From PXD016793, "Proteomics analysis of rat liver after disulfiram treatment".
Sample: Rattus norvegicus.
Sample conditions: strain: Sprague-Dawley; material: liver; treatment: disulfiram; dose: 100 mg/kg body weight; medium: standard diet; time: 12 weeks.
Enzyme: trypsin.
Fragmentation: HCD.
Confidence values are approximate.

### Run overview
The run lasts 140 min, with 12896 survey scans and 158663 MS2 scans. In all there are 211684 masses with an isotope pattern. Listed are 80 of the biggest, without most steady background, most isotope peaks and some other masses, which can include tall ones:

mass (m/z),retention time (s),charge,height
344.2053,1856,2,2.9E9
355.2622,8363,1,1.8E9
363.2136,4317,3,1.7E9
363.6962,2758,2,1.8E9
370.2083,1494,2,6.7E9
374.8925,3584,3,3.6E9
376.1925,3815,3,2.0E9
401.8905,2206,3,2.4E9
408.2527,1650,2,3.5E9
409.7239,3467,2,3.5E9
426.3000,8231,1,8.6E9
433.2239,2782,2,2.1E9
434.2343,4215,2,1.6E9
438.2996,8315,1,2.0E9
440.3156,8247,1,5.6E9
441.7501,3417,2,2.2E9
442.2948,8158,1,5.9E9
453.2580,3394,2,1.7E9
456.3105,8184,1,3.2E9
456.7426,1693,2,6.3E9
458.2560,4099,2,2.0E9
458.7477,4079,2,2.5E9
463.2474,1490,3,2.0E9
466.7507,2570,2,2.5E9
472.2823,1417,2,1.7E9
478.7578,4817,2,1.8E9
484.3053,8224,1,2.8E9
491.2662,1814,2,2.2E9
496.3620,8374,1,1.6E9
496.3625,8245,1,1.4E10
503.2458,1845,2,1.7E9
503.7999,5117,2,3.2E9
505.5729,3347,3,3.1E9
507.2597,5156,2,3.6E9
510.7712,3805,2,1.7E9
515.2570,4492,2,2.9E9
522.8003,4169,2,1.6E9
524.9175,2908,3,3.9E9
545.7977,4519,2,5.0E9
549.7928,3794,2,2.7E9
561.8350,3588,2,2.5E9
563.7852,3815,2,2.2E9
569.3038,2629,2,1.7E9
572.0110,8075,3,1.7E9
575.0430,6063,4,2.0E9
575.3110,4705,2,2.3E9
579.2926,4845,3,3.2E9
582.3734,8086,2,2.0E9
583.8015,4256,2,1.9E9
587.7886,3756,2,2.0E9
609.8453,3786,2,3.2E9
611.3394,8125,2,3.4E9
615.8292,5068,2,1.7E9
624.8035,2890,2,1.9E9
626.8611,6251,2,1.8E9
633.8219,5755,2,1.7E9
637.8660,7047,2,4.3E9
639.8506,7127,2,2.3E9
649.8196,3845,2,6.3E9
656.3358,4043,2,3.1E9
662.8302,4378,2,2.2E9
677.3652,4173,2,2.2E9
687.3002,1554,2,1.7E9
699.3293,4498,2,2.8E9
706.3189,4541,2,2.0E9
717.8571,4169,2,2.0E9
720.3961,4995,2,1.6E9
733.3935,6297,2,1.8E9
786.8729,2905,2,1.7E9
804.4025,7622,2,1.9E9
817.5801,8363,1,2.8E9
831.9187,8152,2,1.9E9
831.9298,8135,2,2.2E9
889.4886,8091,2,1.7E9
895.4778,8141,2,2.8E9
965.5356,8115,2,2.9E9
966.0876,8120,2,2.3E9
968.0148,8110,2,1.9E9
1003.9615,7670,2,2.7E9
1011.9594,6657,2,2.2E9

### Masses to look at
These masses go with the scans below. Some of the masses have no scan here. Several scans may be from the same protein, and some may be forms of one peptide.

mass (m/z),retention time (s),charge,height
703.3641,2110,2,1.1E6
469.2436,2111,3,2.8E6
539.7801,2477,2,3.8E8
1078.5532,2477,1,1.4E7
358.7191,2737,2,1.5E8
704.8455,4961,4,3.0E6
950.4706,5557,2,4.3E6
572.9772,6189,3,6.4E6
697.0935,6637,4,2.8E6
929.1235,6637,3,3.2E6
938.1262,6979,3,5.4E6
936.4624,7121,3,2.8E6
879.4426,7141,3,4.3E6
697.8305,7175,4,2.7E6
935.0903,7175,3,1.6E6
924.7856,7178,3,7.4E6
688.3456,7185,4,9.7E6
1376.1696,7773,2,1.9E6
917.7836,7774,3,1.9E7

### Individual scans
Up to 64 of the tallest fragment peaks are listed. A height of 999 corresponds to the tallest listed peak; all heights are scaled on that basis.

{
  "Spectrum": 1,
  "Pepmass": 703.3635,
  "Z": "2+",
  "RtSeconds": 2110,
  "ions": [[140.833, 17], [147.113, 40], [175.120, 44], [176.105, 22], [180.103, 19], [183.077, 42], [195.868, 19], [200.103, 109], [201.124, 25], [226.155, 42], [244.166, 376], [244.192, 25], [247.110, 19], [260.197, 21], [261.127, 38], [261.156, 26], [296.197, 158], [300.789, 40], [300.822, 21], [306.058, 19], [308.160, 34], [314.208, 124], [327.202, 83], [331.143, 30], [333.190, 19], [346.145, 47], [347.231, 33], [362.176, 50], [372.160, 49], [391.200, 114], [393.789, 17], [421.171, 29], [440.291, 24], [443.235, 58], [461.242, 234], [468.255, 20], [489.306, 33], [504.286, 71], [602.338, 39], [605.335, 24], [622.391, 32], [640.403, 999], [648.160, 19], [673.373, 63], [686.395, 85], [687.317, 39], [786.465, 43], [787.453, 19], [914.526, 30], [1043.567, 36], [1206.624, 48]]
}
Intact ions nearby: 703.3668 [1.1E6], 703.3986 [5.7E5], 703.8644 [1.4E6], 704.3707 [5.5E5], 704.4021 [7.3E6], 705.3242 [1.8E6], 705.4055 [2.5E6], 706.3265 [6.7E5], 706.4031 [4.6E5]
Best hit: AQYEQLAQK(+57.02)NR
Reliability: 0.40
Runners-up: none close
Peak labels: 175.120 y1+, 602.338 y4+, 673.373 y5+, 786.465 y6+, 914.526 y7+, 1043.567 y8+, 1206.624 y9+, 200.103 b2+, 183.077 b2-NH3+, 346.145 b3-NH3+

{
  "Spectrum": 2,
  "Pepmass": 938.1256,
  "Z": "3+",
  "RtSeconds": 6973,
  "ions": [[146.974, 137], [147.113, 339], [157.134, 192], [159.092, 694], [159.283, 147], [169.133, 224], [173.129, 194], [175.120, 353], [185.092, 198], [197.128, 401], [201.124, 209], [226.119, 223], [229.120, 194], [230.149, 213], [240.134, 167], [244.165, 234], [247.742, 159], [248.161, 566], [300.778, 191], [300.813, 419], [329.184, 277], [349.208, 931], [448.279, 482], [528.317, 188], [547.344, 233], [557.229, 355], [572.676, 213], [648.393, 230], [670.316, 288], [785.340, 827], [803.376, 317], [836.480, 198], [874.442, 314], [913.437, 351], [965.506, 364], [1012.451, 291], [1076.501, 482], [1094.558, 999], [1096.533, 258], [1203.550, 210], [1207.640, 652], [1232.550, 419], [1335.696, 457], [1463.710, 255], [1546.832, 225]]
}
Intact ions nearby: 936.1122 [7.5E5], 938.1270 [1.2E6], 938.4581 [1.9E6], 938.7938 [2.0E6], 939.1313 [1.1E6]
Best hit: (+27.99)-NREELDKYWSQQIEESTTVVTTK
Reliability: 0.85
Runners-up: none close
Peak labels: 147.113 y1+, 248.161 y2+, 349.208 y3+, 448.279 y4+, 547.344 y5+, 648.393 y6+, 836.480 y8+, 965.506 y9+, 1094.558 y10+, 1207.640 y11+, 1335.696 y12+, 557.229 b4+, 670.316 b5+, 785.340 b6+, 913.437 b7+, 1076.501 b8+, 803.376 b12++, 230.149 y2-H2O+, 173.129 TV-CO internal, 201.124 TV internal, 229.120 LD internal, 159.092 imm W

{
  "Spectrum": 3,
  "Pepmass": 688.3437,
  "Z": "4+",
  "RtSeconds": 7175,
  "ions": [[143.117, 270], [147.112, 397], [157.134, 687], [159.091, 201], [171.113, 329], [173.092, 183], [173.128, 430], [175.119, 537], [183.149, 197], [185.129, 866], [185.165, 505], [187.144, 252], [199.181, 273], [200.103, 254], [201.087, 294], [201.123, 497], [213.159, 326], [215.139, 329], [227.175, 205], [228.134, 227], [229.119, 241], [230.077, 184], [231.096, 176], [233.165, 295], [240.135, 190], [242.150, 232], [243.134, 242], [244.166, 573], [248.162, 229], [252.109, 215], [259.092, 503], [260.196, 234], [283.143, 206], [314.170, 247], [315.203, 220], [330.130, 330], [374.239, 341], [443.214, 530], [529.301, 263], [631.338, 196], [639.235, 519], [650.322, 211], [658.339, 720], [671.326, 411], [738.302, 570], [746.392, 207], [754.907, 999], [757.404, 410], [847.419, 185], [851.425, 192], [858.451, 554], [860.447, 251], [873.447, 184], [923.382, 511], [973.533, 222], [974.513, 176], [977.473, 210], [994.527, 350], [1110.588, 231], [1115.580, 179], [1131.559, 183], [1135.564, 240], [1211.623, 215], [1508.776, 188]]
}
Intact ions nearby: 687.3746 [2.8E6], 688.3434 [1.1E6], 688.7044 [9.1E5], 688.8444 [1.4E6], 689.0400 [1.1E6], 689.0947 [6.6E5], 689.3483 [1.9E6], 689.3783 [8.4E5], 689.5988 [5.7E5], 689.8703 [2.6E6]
Best hit: NHEEEVQGLEAQIASSGLTVEVDAPK
Reliability: 0.90
Runners-up: none close
Peak labels: 147.112 y1+, 244.166 y2+, 315.203 y3+, 529.301 y5+, 658.339 y6+, 757.404 y7+, 858.451 y8+, 1115.580 y11+, 252.109 b2+, 639.235 b5+, 738.302 b6+, 923.382 b8+, 314.170 LEA internal, 443.214 VEVD internal

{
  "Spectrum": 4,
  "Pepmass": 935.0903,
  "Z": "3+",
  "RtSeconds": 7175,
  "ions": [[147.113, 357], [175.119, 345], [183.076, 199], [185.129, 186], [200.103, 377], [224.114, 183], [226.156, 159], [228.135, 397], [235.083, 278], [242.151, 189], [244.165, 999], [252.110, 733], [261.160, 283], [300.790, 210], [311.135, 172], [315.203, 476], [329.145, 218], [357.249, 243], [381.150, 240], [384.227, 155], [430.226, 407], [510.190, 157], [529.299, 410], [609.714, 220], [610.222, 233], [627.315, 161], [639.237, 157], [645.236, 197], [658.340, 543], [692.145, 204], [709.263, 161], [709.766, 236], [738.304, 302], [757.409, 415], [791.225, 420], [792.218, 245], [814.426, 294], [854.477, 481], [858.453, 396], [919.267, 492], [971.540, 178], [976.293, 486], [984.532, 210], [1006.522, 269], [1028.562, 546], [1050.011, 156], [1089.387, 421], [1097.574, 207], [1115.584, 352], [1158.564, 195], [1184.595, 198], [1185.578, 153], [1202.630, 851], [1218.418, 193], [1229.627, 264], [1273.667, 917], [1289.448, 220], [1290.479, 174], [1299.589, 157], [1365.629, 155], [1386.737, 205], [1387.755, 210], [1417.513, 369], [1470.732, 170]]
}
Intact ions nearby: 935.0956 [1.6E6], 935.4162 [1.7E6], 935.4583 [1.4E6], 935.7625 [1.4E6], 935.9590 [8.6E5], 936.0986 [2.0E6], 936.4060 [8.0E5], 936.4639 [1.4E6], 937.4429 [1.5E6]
Relative to scan 3, the neutral mass is about 52.90 Da heavier. Recurring here: that scan's y1+, y2+, y3+, y5+, y6+, y7+, y8+ and y11+. Shifted by that mass: scan 3's b5+ to 692.145, b8+ to 976.293.
Best hit: NHEEEVQGLEAQIASSGLTVEVDAPK and an iron(III) ion in place of three protons (+52.911 Da), position not fixed by the fragments
Reliability: 0.90
Runners-up: none close
Peak labels: 147.113 y1+, 244.165 y2+, 315.203 y3+, 430.226 y4+, 529.299 y5+, 658.340 y6+, 757.409 y7+, 858.453 y8+, 971.540 y9+, 1028.562 y10+, 1115.584 y11+, 1202.630 y12+, 1273.667 y13+, 1386.737 y14+, 252.110 b2+, 381.150 b3+, 510.190 b4+, 692.145 b5+, 791.225 b6+, 919.267 b7+, 976.293 b8+, 1089.387 b9+, 1218.418 b10+, 609.714 b10++, 1289.448 b11+, 645.236 b11++, 1417.513 b12+, 709.263 b12++, 226.156 y2-H2O+, 1097.574 y11-H2O+, 1184.595 y12-H2O+, 1185.578 y12-NH3+, 235.083 b2-NH3+, 224.114 a2+, 185.129 IA internal, 200.103 AQ internal, 228.135 VQ internal, 242.151 QI internal, 311.135 EAQ-H2O internal, 329.145 EAQ internal, 384.227 AQIA internal, 709.766 b12++ M+1

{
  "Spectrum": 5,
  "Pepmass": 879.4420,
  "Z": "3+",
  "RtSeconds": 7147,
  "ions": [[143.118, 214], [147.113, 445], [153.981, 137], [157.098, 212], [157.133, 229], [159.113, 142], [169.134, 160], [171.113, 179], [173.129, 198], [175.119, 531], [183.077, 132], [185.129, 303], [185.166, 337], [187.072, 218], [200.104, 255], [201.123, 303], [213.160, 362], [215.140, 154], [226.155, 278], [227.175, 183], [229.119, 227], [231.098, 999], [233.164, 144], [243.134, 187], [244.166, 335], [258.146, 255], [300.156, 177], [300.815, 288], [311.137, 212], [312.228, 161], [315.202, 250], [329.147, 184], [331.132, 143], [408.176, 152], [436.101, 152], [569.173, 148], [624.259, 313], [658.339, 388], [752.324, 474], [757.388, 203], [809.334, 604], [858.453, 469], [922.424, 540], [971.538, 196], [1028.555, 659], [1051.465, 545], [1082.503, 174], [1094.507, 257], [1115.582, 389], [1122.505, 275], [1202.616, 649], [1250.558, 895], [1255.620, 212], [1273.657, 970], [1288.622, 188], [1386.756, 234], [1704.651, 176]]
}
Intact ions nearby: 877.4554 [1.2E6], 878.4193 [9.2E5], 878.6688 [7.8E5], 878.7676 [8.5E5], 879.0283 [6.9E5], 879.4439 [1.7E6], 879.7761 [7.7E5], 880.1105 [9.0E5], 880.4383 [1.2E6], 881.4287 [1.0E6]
Compared with scan 3, the neutral mass is about 114.04 Da lighter. Recurring here: scan 3's y1+, y2+, y3+, y6+, y8+ and y11+. Shifted by that mass: that scan's b6+ to 624.259 (b5+ here), b8+ to 809.334 (b7+ here).
Best hit: HEEEVQGLEAQIASSGLTVEVDAPK
Reliability: 0.99
Runners-up: none close
Peak labels: 147.113 y1+, 244.166 y2+, 315.202 y3+, 658.339 y6+, 858.453 y8+, 971.538 y9+, 1028.555 y10+, 1115.582 y11+, 1202.616 y12+, 1273.657 y13+, 1386.756 y14+, 624.259 b5+, 752.324 b6+, 809.334 b7+, 922.424 b8+, 1051.465 b9+, 1122.505 b10+, 1250.558 b11+, 226.155 y2-H2O+, 1094.507 a10+, 143.118 GL-CO internal, 157.133 IA-CO internal, 171.113 GL internal, 173.129 TV-CO internal, 185.129 IA internal, 187.072 DA internal, 200.104 AQ internal, 201.123 TV internal, 215.140 LT internal, 229.119 EV internal, 243.134 LE internal, 258.146 SGL internal, 300.156 GLE internal, 329.147 EAQ internal

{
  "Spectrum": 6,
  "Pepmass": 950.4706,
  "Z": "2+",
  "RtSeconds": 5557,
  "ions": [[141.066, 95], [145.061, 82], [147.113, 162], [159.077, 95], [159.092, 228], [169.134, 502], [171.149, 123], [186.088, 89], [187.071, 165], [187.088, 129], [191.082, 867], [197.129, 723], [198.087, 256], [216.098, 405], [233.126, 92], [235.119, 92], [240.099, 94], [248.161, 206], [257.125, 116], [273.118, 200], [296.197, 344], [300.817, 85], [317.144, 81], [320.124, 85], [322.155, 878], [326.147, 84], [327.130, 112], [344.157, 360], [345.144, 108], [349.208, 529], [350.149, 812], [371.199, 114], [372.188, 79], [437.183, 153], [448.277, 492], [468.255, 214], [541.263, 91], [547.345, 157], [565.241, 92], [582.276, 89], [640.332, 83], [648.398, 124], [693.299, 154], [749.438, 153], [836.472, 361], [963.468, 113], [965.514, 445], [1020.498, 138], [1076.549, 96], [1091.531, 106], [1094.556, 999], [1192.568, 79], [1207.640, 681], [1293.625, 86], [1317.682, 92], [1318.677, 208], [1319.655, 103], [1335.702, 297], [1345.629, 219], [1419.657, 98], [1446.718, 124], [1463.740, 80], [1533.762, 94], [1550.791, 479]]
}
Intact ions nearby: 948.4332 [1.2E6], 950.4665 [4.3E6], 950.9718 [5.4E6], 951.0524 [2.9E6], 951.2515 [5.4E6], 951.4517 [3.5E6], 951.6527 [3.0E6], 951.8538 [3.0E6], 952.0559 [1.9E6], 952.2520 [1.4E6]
Compared with scan 2, this peptide measures about 912.43 Da lighter. Recurring here: that scan's y4+, y5+, y6+, y8+, y9+, y10+, y11+ and y12+.
Best hit: YWSQQIEESTTVVTTK
Reliability: 0.99
Runners-up: none close
Peak labels: 147.113 y1+, 248.161 y2+, 349.208 y3+, 448.277 y4+, 547.345 y5+, 648.398 y6+, 749.438 y7+, 836.472 y8+, 965.514 y9+, 1094.556 y10+, 1207.640 y11+, 1335.702 y12+, 1550.791 y14+, 350.149 b2+, 437.183 b3+, 565.241 b4+, 693.299 b5+, 1076.549 y10-H2O+, 1317.682 y12-H2O+, 1318.677 y12-NH3+, 1533.762 y14-NH3+, 322.155 a2+, 198.087 SQ-H2O internal, 216.098 SQ internal, 257.125 QQ internal, 326.147 SQQ-H2O internal, 344.157 SQQ internal, 159.092 imm W

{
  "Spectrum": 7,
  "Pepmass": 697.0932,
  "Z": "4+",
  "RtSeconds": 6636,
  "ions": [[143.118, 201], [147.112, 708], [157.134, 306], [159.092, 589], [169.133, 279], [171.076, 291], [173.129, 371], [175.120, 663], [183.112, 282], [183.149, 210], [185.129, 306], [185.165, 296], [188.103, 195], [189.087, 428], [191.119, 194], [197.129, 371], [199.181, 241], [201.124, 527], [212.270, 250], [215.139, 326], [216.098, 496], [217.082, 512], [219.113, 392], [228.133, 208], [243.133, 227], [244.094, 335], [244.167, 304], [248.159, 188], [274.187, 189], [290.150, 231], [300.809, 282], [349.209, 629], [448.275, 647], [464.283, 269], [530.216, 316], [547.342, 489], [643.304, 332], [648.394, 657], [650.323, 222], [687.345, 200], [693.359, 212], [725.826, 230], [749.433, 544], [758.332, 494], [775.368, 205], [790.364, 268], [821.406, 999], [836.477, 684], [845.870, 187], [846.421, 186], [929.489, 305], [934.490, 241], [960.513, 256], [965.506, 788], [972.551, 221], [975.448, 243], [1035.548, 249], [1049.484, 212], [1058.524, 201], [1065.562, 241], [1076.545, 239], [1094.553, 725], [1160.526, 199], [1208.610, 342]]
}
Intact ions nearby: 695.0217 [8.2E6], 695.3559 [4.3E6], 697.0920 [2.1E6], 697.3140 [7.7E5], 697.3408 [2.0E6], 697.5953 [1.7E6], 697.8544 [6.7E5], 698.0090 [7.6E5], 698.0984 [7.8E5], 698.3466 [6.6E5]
Relative to scan 2, this peptide measures about 27.01 Da lighter. Shared peaks include that scan's y2+, y3+, y4+, y5+, y6+, y8+, y9+ and y10+. Moved by the same mass: that scan's b4+ to 530.216, b5+ to 643.304, b6+ to 758.332, b8+ to 1049.484.
Best hit: N(+0.98)REELDKYWSQQIEESTTVVTTK
Reliability: 0.98
Runners-up: none close
Peak labels: 147.112 y1+, 248.159 y2+, 349.209 y3+, 448.275 y4+, 547.342 y5+, 648.394 y6+, 749.433 y7+, 836.477 y8+, 965.506 y9+, 1094.553 y10+, 530.216 b4+, 643.304 b5+, 758.332 b6+, 1049.484 b8+, 725.826 b11++, 846.421 b13++, 975.448 b15++, 1076.545 y10-H2O+, 1160.526 b19-H2O++, 171.076 ST-H2O internal, 173.129 TV-CO internal, 183.112 TV-H2O internal, 188.103 SQ-CO internal, 189.087 ST internal, 201.124 TV internal, 215.139 EL-CO internal, 216.098 SQ internal, 217.082 ES internal, 243.133 EL internal, 159.092 imm W

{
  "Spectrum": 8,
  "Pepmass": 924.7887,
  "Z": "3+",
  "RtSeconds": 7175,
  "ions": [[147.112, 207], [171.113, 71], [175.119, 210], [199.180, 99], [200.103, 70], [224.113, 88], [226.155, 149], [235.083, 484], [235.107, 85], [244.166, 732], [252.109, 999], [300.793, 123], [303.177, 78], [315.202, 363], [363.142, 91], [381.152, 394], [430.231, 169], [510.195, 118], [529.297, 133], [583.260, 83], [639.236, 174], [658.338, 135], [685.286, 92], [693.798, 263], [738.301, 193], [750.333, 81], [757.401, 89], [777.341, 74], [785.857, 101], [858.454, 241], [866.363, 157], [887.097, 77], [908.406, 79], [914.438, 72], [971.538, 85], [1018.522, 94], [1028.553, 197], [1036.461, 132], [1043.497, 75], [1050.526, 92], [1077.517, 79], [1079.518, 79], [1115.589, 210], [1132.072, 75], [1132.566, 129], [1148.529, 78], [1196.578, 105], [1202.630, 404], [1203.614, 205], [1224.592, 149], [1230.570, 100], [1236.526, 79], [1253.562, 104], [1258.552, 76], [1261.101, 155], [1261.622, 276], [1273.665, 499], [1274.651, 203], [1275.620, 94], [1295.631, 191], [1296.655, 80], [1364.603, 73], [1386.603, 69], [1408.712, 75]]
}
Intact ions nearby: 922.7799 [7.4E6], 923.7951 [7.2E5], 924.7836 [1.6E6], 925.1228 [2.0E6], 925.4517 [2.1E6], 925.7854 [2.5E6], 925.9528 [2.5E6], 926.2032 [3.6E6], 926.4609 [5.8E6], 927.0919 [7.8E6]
Best hit: no peptide assigned

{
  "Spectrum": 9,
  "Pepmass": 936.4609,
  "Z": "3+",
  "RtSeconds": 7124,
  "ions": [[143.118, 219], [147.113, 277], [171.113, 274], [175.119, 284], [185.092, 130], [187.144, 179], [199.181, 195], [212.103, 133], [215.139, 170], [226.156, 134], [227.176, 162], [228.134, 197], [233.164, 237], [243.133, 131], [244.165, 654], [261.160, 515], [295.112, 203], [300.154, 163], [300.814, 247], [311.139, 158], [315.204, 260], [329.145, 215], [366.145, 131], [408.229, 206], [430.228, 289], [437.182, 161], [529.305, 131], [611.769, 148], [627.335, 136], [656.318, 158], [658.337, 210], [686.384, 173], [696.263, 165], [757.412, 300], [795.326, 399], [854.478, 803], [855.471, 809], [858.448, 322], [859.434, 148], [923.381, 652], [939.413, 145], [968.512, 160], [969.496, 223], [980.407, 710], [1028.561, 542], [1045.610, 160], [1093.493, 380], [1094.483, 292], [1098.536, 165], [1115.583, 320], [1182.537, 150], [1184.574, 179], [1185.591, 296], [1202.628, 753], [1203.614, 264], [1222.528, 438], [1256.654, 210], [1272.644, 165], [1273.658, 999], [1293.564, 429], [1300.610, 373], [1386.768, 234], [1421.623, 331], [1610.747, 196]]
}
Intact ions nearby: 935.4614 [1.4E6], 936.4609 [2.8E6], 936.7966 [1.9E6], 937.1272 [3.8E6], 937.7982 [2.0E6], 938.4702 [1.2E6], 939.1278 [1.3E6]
Against scan 3, this peptide measures about 57.02 Da heavier. The peaks in common include that scan's y1+, y2+, y3+, y5+, y6+, y7+, y8+ and y11+. Moved by the same mass: scan 3's b5+ to 696.263, b6+ to 795.326, b8+ to 980.407.
Best hit: NH(+57.02)EEEVQGLEAQIASSGLTVEVDAPK
Reliability: 0.55
Runners-up: (+57.02)-NHEEEVQGLEAQIASSGLTVEVDAPK 0.05
Peak labels (first sequence): 147.113 y1+, 244.165 y2+, 315.204 y3+, 430.228 y4+, 529.305 y5+, 658.337 y6+, 757.412 y7+, 858.448 y8+, 1028.561 y10+, 1115.583 y11+, 1202.628 y12+, 1273.658 y13+, 1386.768 y14+, 1185.591 y23++, 696.263 b5+, 795.326 b6+, 923.381 b7+, 980.407 b8+, 1093.493 b9+, 1222.528 b10+, 611.769 b10++, 1293.564 b11+, 1421.623 b12+, 226.156 y2-H2O+, 1256.654 y13-NH3+, 143.118 GL-CO internal, 171.113 GL internal, 187.144 LT-CO internal, 215.139 LT internal, 228.134 VQ internal, 243.133 LE internal, 300.154 GLE internal, 329.145 EAQ internal

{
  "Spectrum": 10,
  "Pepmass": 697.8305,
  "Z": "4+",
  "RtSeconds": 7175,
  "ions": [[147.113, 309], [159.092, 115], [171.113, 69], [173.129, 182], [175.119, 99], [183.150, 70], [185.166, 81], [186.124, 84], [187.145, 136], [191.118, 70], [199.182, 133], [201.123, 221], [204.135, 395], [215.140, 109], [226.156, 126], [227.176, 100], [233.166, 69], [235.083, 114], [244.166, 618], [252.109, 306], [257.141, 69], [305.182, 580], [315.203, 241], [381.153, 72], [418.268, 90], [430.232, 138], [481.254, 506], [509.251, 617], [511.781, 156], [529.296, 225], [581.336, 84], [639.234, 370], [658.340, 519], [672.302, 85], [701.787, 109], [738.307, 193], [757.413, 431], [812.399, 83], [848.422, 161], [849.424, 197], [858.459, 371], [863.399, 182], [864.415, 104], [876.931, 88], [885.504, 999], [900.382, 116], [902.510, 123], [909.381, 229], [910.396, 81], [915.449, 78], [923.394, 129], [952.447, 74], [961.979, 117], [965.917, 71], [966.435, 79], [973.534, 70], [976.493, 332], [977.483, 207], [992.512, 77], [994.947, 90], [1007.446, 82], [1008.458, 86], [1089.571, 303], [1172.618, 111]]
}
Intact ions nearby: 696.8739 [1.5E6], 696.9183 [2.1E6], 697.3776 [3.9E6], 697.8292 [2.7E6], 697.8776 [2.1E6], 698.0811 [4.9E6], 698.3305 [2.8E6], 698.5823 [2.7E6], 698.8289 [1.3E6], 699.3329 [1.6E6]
Relative to scan 3, this peptide measures about 37.95 Da heavier. Shared peaks include that scan's b8+, y1+, y2+, y3+, y5+, y6+, y7+ and y8+.
Best hit: NHEEEVQGLEAQIASSGLTVEVDAPK with a calcium ion in place of two protons (+37.947 Da) (unlocalised)
Reliability: 0.90
Runners-up: none close
Peak labels: 147.113 y1+, 244.166 y2+, 315.203 y3+, 430.232 y4+, 529.296 y5+, 658.340 y6+, 757.413 y7+, 858.459 y8+, 876.931 y17++, 961.979 y19++, 252.109 b2+, 381.153 b3+, 639.234 b5+, 738.307 b6+, 923.394 b8+, 701.787 b12++, 909.381 b17++, 965.917 b18++, 226.156 y2-H2O+, 235.083 b2-NH3+, 900.382 b17-H2O++, 1007.446 b19-H2O++

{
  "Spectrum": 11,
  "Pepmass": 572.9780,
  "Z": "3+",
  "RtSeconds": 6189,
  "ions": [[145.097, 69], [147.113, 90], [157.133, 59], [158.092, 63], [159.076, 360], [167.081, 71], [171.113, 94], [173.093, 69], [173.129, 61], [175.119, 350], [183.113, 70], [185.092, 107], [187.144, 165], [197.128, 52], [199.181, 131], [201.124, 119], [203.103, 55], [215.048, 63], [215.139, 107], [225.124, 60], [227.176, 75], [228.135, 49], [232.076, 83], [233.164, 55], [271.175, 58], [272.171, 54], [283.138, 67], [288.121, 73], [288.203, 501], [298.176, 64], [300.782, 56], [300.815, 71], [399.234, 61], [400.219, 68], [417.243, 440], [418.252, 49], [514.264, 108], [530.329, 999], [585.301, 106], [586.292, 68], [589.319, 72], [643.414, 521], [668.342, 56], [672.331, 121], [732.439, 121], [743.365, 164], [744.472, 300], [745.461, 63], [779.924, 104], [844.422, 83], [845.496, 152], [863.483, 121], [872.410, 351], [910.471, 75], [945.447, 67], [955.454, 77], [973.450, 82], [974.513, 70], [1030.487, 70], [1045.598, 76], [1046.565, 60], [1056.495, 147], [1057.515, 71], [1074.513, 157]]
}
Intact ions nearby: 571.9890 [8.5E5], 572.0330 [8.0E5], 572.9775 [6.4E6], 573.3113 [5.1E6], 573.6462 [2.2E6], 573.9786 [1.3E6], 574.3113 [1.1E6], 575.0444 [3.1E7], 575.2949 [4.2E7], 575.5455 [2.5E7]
Best hit: SAEIRDAETTLLELR
Reliability: 0.99
Runners-up: none close
Peak labels: 175.119 y1+, 288.203 y2+, 417.243 y3+, 530.329 y4+, 643.414 y5+, 744.472 y6+, 845.496 y7+, 1045.598 y9+, 779.924 y13++, 159.076 b2+, 288.121 b3+, 672.331 b6+, 743.365 b7+, 872.410 b8+, 973.450 b9+, 1074.513 b10+, 158.092 y1-NH3+, 271.175 y2-NH3+, 399.234 y3-H2O+, 400.219 y3-NH3+, 955.454 b9-H2O+, 1056.495 b10-H2O+, 585.301 b11-H2O++, 185.092 TT-H2O internal, 187.144 TL-CO internal, 197.128 TL-H2O internal, 199.181 LL-CO internal, 203.103 TT internal, 215.139 TL internal, 227.176 LL internal, 514.264 EIRD internal

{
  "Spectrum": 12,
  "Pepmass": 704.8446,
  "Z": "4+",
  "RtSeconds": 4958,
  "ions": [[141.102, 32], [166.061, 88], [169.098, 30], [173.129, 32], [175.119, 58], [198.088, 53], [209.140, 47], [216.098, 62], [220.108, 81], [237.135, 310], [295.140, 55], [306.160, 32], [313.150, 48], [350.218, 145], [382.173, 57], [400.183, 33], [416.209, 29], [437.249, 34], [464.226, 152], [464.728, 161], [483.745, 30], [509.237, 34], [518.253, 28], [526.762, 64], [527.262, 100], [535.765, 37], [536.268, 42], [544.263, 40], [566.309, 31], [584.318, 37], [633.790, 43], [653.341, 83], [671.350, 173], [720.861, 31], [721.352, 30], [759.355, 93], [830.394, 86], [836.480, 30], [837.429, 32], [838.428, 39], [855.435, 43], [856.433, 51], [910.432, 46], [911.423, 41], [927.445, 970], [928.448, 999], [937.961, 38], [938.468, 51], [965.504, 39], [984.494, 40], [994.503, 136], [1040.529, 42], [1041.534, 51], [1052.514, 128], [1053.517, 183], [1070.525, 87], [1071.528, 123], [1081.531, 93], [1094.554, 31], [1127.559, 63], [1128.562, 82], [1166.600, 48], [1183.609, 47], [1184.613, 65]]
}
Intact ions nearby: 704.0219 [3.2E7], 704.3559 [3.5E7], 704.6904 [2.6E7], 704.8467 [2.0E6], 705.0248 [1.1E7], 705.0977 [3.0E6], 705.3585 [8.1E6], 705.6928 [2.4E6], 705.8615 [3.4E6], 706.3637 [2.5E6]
Best hit: NREELDKYW(+31.99)SQQIEESTTVVTTK
Reliability: 0.30
Runners-up: none close
Peak labels: 836.480 y8+, 965.504 y9+, 1094.554 y10+, 633.790 b9++, 313.150 b5-NH3++

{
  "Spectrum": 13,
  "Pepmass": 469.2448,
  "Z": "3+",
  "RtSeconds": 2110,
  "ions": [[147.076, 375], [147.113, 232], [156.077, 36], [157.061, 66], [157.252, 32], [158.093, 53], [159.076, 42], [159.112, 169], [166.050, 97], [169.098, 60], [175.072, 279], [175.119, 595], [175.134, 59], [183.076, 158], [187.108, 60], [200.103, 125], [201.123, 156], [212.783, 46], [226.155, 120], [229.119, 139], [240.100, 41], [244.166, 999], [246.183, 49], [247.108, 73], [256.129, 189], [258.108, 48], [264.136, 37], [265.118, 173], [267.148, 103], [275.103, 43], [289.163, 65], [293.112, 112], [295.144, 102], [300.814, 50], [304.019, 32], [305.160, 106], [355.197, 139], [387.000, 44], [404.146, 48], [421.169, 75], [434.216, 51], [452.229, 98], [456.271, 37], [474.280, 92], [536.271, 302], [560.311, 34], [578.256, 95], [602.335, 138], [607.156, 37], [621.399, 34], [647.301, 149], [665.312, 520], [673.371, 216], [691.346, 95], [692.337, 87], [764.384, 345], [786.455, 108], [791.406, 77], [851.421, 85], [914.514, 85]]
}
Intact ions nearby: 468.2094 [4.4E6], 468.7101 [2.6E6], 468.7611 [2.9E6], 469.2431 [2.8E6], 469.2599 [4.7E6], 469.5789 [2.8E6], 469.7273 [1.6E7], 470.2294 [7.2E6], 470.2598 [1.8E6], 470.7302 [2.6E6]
Best hit: AQYEQLAQK(+57.02)NR
Reliability: 0.90
Runners-up: none close
Peak labels: 175.119 y1+, 289.163 y2+, 474.280 y3+, 602.335 y4+, 673.371 y5+, 786.455 y6+, 914.514 y7+, 200.103 b2+, 158.093 y1-NH3+, 183.076 b2-NH3+, 421.169 QYE internal

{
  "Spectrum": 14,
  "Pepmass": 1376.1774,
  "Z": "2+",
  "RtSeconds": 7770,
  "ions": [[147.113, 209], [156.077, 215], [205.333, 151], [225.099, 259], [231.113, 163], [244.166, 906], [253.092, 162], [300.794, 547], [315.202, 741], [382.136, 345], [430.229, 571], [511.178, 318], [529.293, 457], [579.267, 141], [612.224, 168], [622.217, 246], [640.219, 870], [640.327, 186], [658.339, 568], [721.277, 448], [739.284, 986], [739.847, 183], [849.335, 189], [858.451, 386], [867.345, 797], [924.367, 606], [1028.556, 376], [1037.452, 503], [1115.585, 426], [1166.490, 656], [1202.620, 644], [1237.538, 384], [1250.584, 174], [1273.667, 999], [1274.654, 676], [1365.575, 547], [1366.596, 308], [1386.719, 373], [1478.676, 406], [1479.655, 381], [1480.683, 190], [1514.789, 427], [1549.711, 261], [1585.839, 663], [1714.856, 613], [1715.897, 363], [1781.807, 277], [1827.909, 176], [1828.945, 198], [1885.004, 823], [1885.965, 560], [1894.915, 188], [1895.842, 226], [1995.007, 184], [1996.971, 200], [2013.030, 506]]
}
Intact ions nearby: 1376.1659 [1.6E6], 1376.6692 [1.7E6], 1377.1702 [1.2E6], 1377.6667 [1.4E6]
Relative to scan 3, the neutral mass is about 0.99 Da heavier. The peaks in common include that scan's y1+, y2+, y3+, y5+, y6+, y8+ and y11+. Moved by the same mass: that scan's b5+ to 640.219, b6+ to 739.284, b8+ to 924.367.
Best hit: N(+0.98)HEEEVQGLEAQIASSGLTVEVDAPK
Reliability: 0.99
Runners-up: none close
Peak labels: 147.113 y1+, 244.166 y2+, 315.202 y3+, 430.229 y4+, 529.293 y5+, 658.339 y6+, 858.451 y8+, 1028.556 y10+, 1115.585 y11+, 1202.620 y12+, 1273.667 y13+, 1514.789 y15+, 1585.839 y16+, 1714.856 y17+, 1885.004 y19+, 2013.030 y20+, 253.092 b2+, 382.136 b3+, 511.178 b4+, 640.219 b5+, 739.284 b6+, 867.345 b7+, 924.367 b8+, 1037.452 b9+, 1166.490 b10+, 1237.538 b11+, 1365.575 b12+, 1478.676 b13+, 739.847 b13++, 1549.711 b14+, 640.327 y6-H2O+, 1995.007 y20-H2O+, 622.217 b5-H2O+, 721.277 b6-H2O+, 849.335 b7-H2O+, 225.099 a2+, 612.224 a5+

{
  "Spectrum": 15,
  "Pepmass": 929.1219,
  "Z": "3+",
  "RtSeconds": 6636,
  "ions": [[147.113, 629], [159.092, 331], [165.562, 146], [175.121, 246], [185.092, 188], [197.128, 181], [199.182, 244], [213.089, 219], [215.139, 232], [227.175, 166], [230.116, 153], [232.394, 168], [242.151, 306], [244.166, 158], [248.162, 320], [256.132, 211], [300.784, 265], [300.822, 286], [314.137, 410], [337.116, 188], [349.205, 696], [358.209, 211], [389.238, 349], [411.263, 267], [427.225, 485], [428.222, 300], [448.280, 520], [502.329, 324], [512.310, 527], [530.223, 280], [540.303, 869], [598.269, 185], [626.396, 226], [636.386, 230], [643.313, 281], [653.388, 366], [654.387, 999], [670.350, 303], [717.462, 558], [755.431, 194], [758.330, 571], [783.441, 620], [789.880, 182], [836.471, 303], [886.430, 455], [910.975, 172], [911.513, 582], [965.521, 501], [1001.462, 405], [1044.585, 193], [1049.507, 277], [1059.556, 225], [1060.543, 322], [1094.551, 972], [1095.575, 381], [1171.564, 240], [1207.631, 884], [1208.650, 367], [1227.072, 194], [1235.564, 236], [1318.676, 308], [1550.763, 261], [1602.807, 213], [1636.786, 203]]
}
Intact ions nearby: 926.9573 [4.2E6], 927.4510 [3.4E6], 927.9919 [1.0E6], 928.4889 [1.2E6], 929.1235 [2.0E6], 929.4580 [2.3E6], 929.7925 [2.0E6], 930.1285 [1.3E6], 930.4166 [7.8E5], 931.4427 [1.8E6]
Same neutral mass as scan 7, in a different charge state and at about the same time. The peaks in common include that scan's b8+, y1+, y2+, y3+, y4+, y8+, y9+ and y10+.
Best hit: N(+0.98)REELDKYWSQQIEESTTVVTTK
Reliability: 0.95
Runners-up: none close
Peak labels: 147.113 y1+, 248.162 y2+, 349.205 y3+, 448.280 y4+, 836.471 y8+, 965.521 y9+, 1094.551 y10+, 1207.631 y11+, 1550.763 y14+, 530.223 b4+, 643.313 b5+, 758.330 b6+, 886.430 b7+, 1049.507 b8+, 1235.564 b9+, 1318.676 y12-NH3+, 159.092 imm W

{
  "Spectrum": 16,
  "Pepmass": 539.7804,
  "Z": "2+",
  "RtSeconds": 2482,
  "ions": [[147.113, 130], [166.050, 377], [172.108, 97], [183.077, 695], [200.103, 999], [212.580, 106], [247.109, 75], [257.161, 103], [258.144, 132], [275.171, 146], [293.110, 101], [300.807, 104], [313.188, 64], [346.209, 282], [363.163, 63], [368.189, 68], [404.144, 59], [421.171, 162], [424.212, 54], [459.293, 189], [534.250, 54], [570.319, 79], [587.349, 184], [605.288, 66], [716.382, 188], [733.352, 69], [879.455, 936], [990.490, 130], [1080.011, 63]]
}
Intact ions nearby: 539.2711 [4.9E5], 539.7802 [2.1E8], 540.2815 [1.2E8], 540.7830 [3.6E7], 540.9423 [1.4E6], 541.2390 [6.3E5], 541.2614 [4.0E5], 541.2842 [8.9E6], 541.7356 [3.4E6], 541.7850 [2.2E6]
Against scan 13, this peptide measures about 327.17 Da lighter. The peaks in common include scan 13's b2+. Shifted by that mass: scan 13's y3+ to 147.113 (y1+ here), y4+ to 275.171 (y2+ here), y5+ to 346.209 (y3+ here), y6+ to 459.293 (y4+ here), y7+ to 587.349 (y5+ here).
Best hit: AQYEQLAQK
Reliability: 0.99
Runners-up: none close
Peak labels: 147.113 y1+, 275.171 y2+, 346.209 y3+, 459.293 y4+, 587.349 y5+, 879.455 y7+, 200.103 b2+, 363.163 b3+, 733.352 b6+, 257.161 y2-H2O+, 258.144 y2-NH3+, 570.319 y5-NH3+, 990.490 y8-NH3+, 183.077 b2-NH3+, 172.108 a2+, 293.110 YE internal, 313.188 QLA internal, 421.171 QYE internal

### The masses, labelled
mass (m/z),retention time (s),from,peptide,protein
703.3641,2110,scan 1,AQYEQLAQK(+57.02)NR (only a guess),"Krt18 (or a close relative), if the peptide is right"
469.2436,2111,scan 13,AQYEQLAQK(+57.02)NR,Krt18 (or a close relative)
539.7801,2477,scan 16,AQYEQLAQK,Krt18 (or a close relative)
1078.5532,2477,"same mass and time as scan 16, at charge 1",AQYEQLAQK,Krt18 (or a close relative)
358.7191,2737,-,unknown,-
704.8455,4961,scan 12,NREELDKYW(+31.99)SQQIEESTTVVTTK (only a guess),"Krt18 (or a close relative), if the peptide is right"
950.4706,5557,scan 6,YWSQQIEESTTVVTTK,Krt18 (or a close relative)
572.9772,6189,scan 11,SAEIRDAETTLLELR,Krt18 (or a close relative)
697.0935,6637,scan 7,N(+0.98)REELDKYWSQQIEESTTVVTTK,Krt18 (or a close relative)
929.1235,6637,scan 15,N(+0.98)REELDKYWSQQIEESTTVVTTK,Krt18 (or a close relative)
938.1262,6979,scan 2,(+27.99)-NREELDKYWSQQIEESTTVVTTK,Krt18 (or a close relative)
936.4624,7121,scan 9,NH(+57.02)EEEVQGLEAQIASSGLTVEVDAPK (uncertain),"Krt18 (or a close relative), if the peptide is right"
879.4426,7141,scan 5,HEEEVQGLEAQIASSGLTVEVDAPK,Krt18 (or a close relative)
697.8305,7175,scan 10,"NHEEEVQGLEAQIASSGLTVEVDAPK, carrying a calcium ion in place of two protons (+37.947 Da) at an undetermined site",Krt18 (or a close relative)
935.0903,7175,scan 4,"NHEEEVQGLEAQIASSGLTVEVDAPK, carrying an iron(III) ion in place of three protons (+52.911 Da) at an undetermined site",Krt18 (or a close relative)
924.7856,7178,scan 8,unknown,-
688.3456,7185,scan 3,NHEEEVQGLEAQIASSGLTVEVDAPK,Krt18 (or a close relative)
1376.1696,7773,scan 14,N(+0.98)HEEEVQGLEAQIASSGLTVEVDAPK,Krt18 (or a close relative)
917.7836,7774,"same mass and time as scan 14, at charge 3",N(+0.98)HEEEVQGLEAQIASSGLTVEVDAPK,Krt18 (or a close relative)

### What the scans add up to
- Scans 2, 3, 4, 5, 6, 7, 10, 11, 13, 14, 15 and 16: 7 peptides of Keratin, type I cytoskeletal 18 (Krt18, Q5BJY9). These scans cover residues 209-234 and 247-293 of its 423 residues. Scans 1, 9 and 12 may belong here too.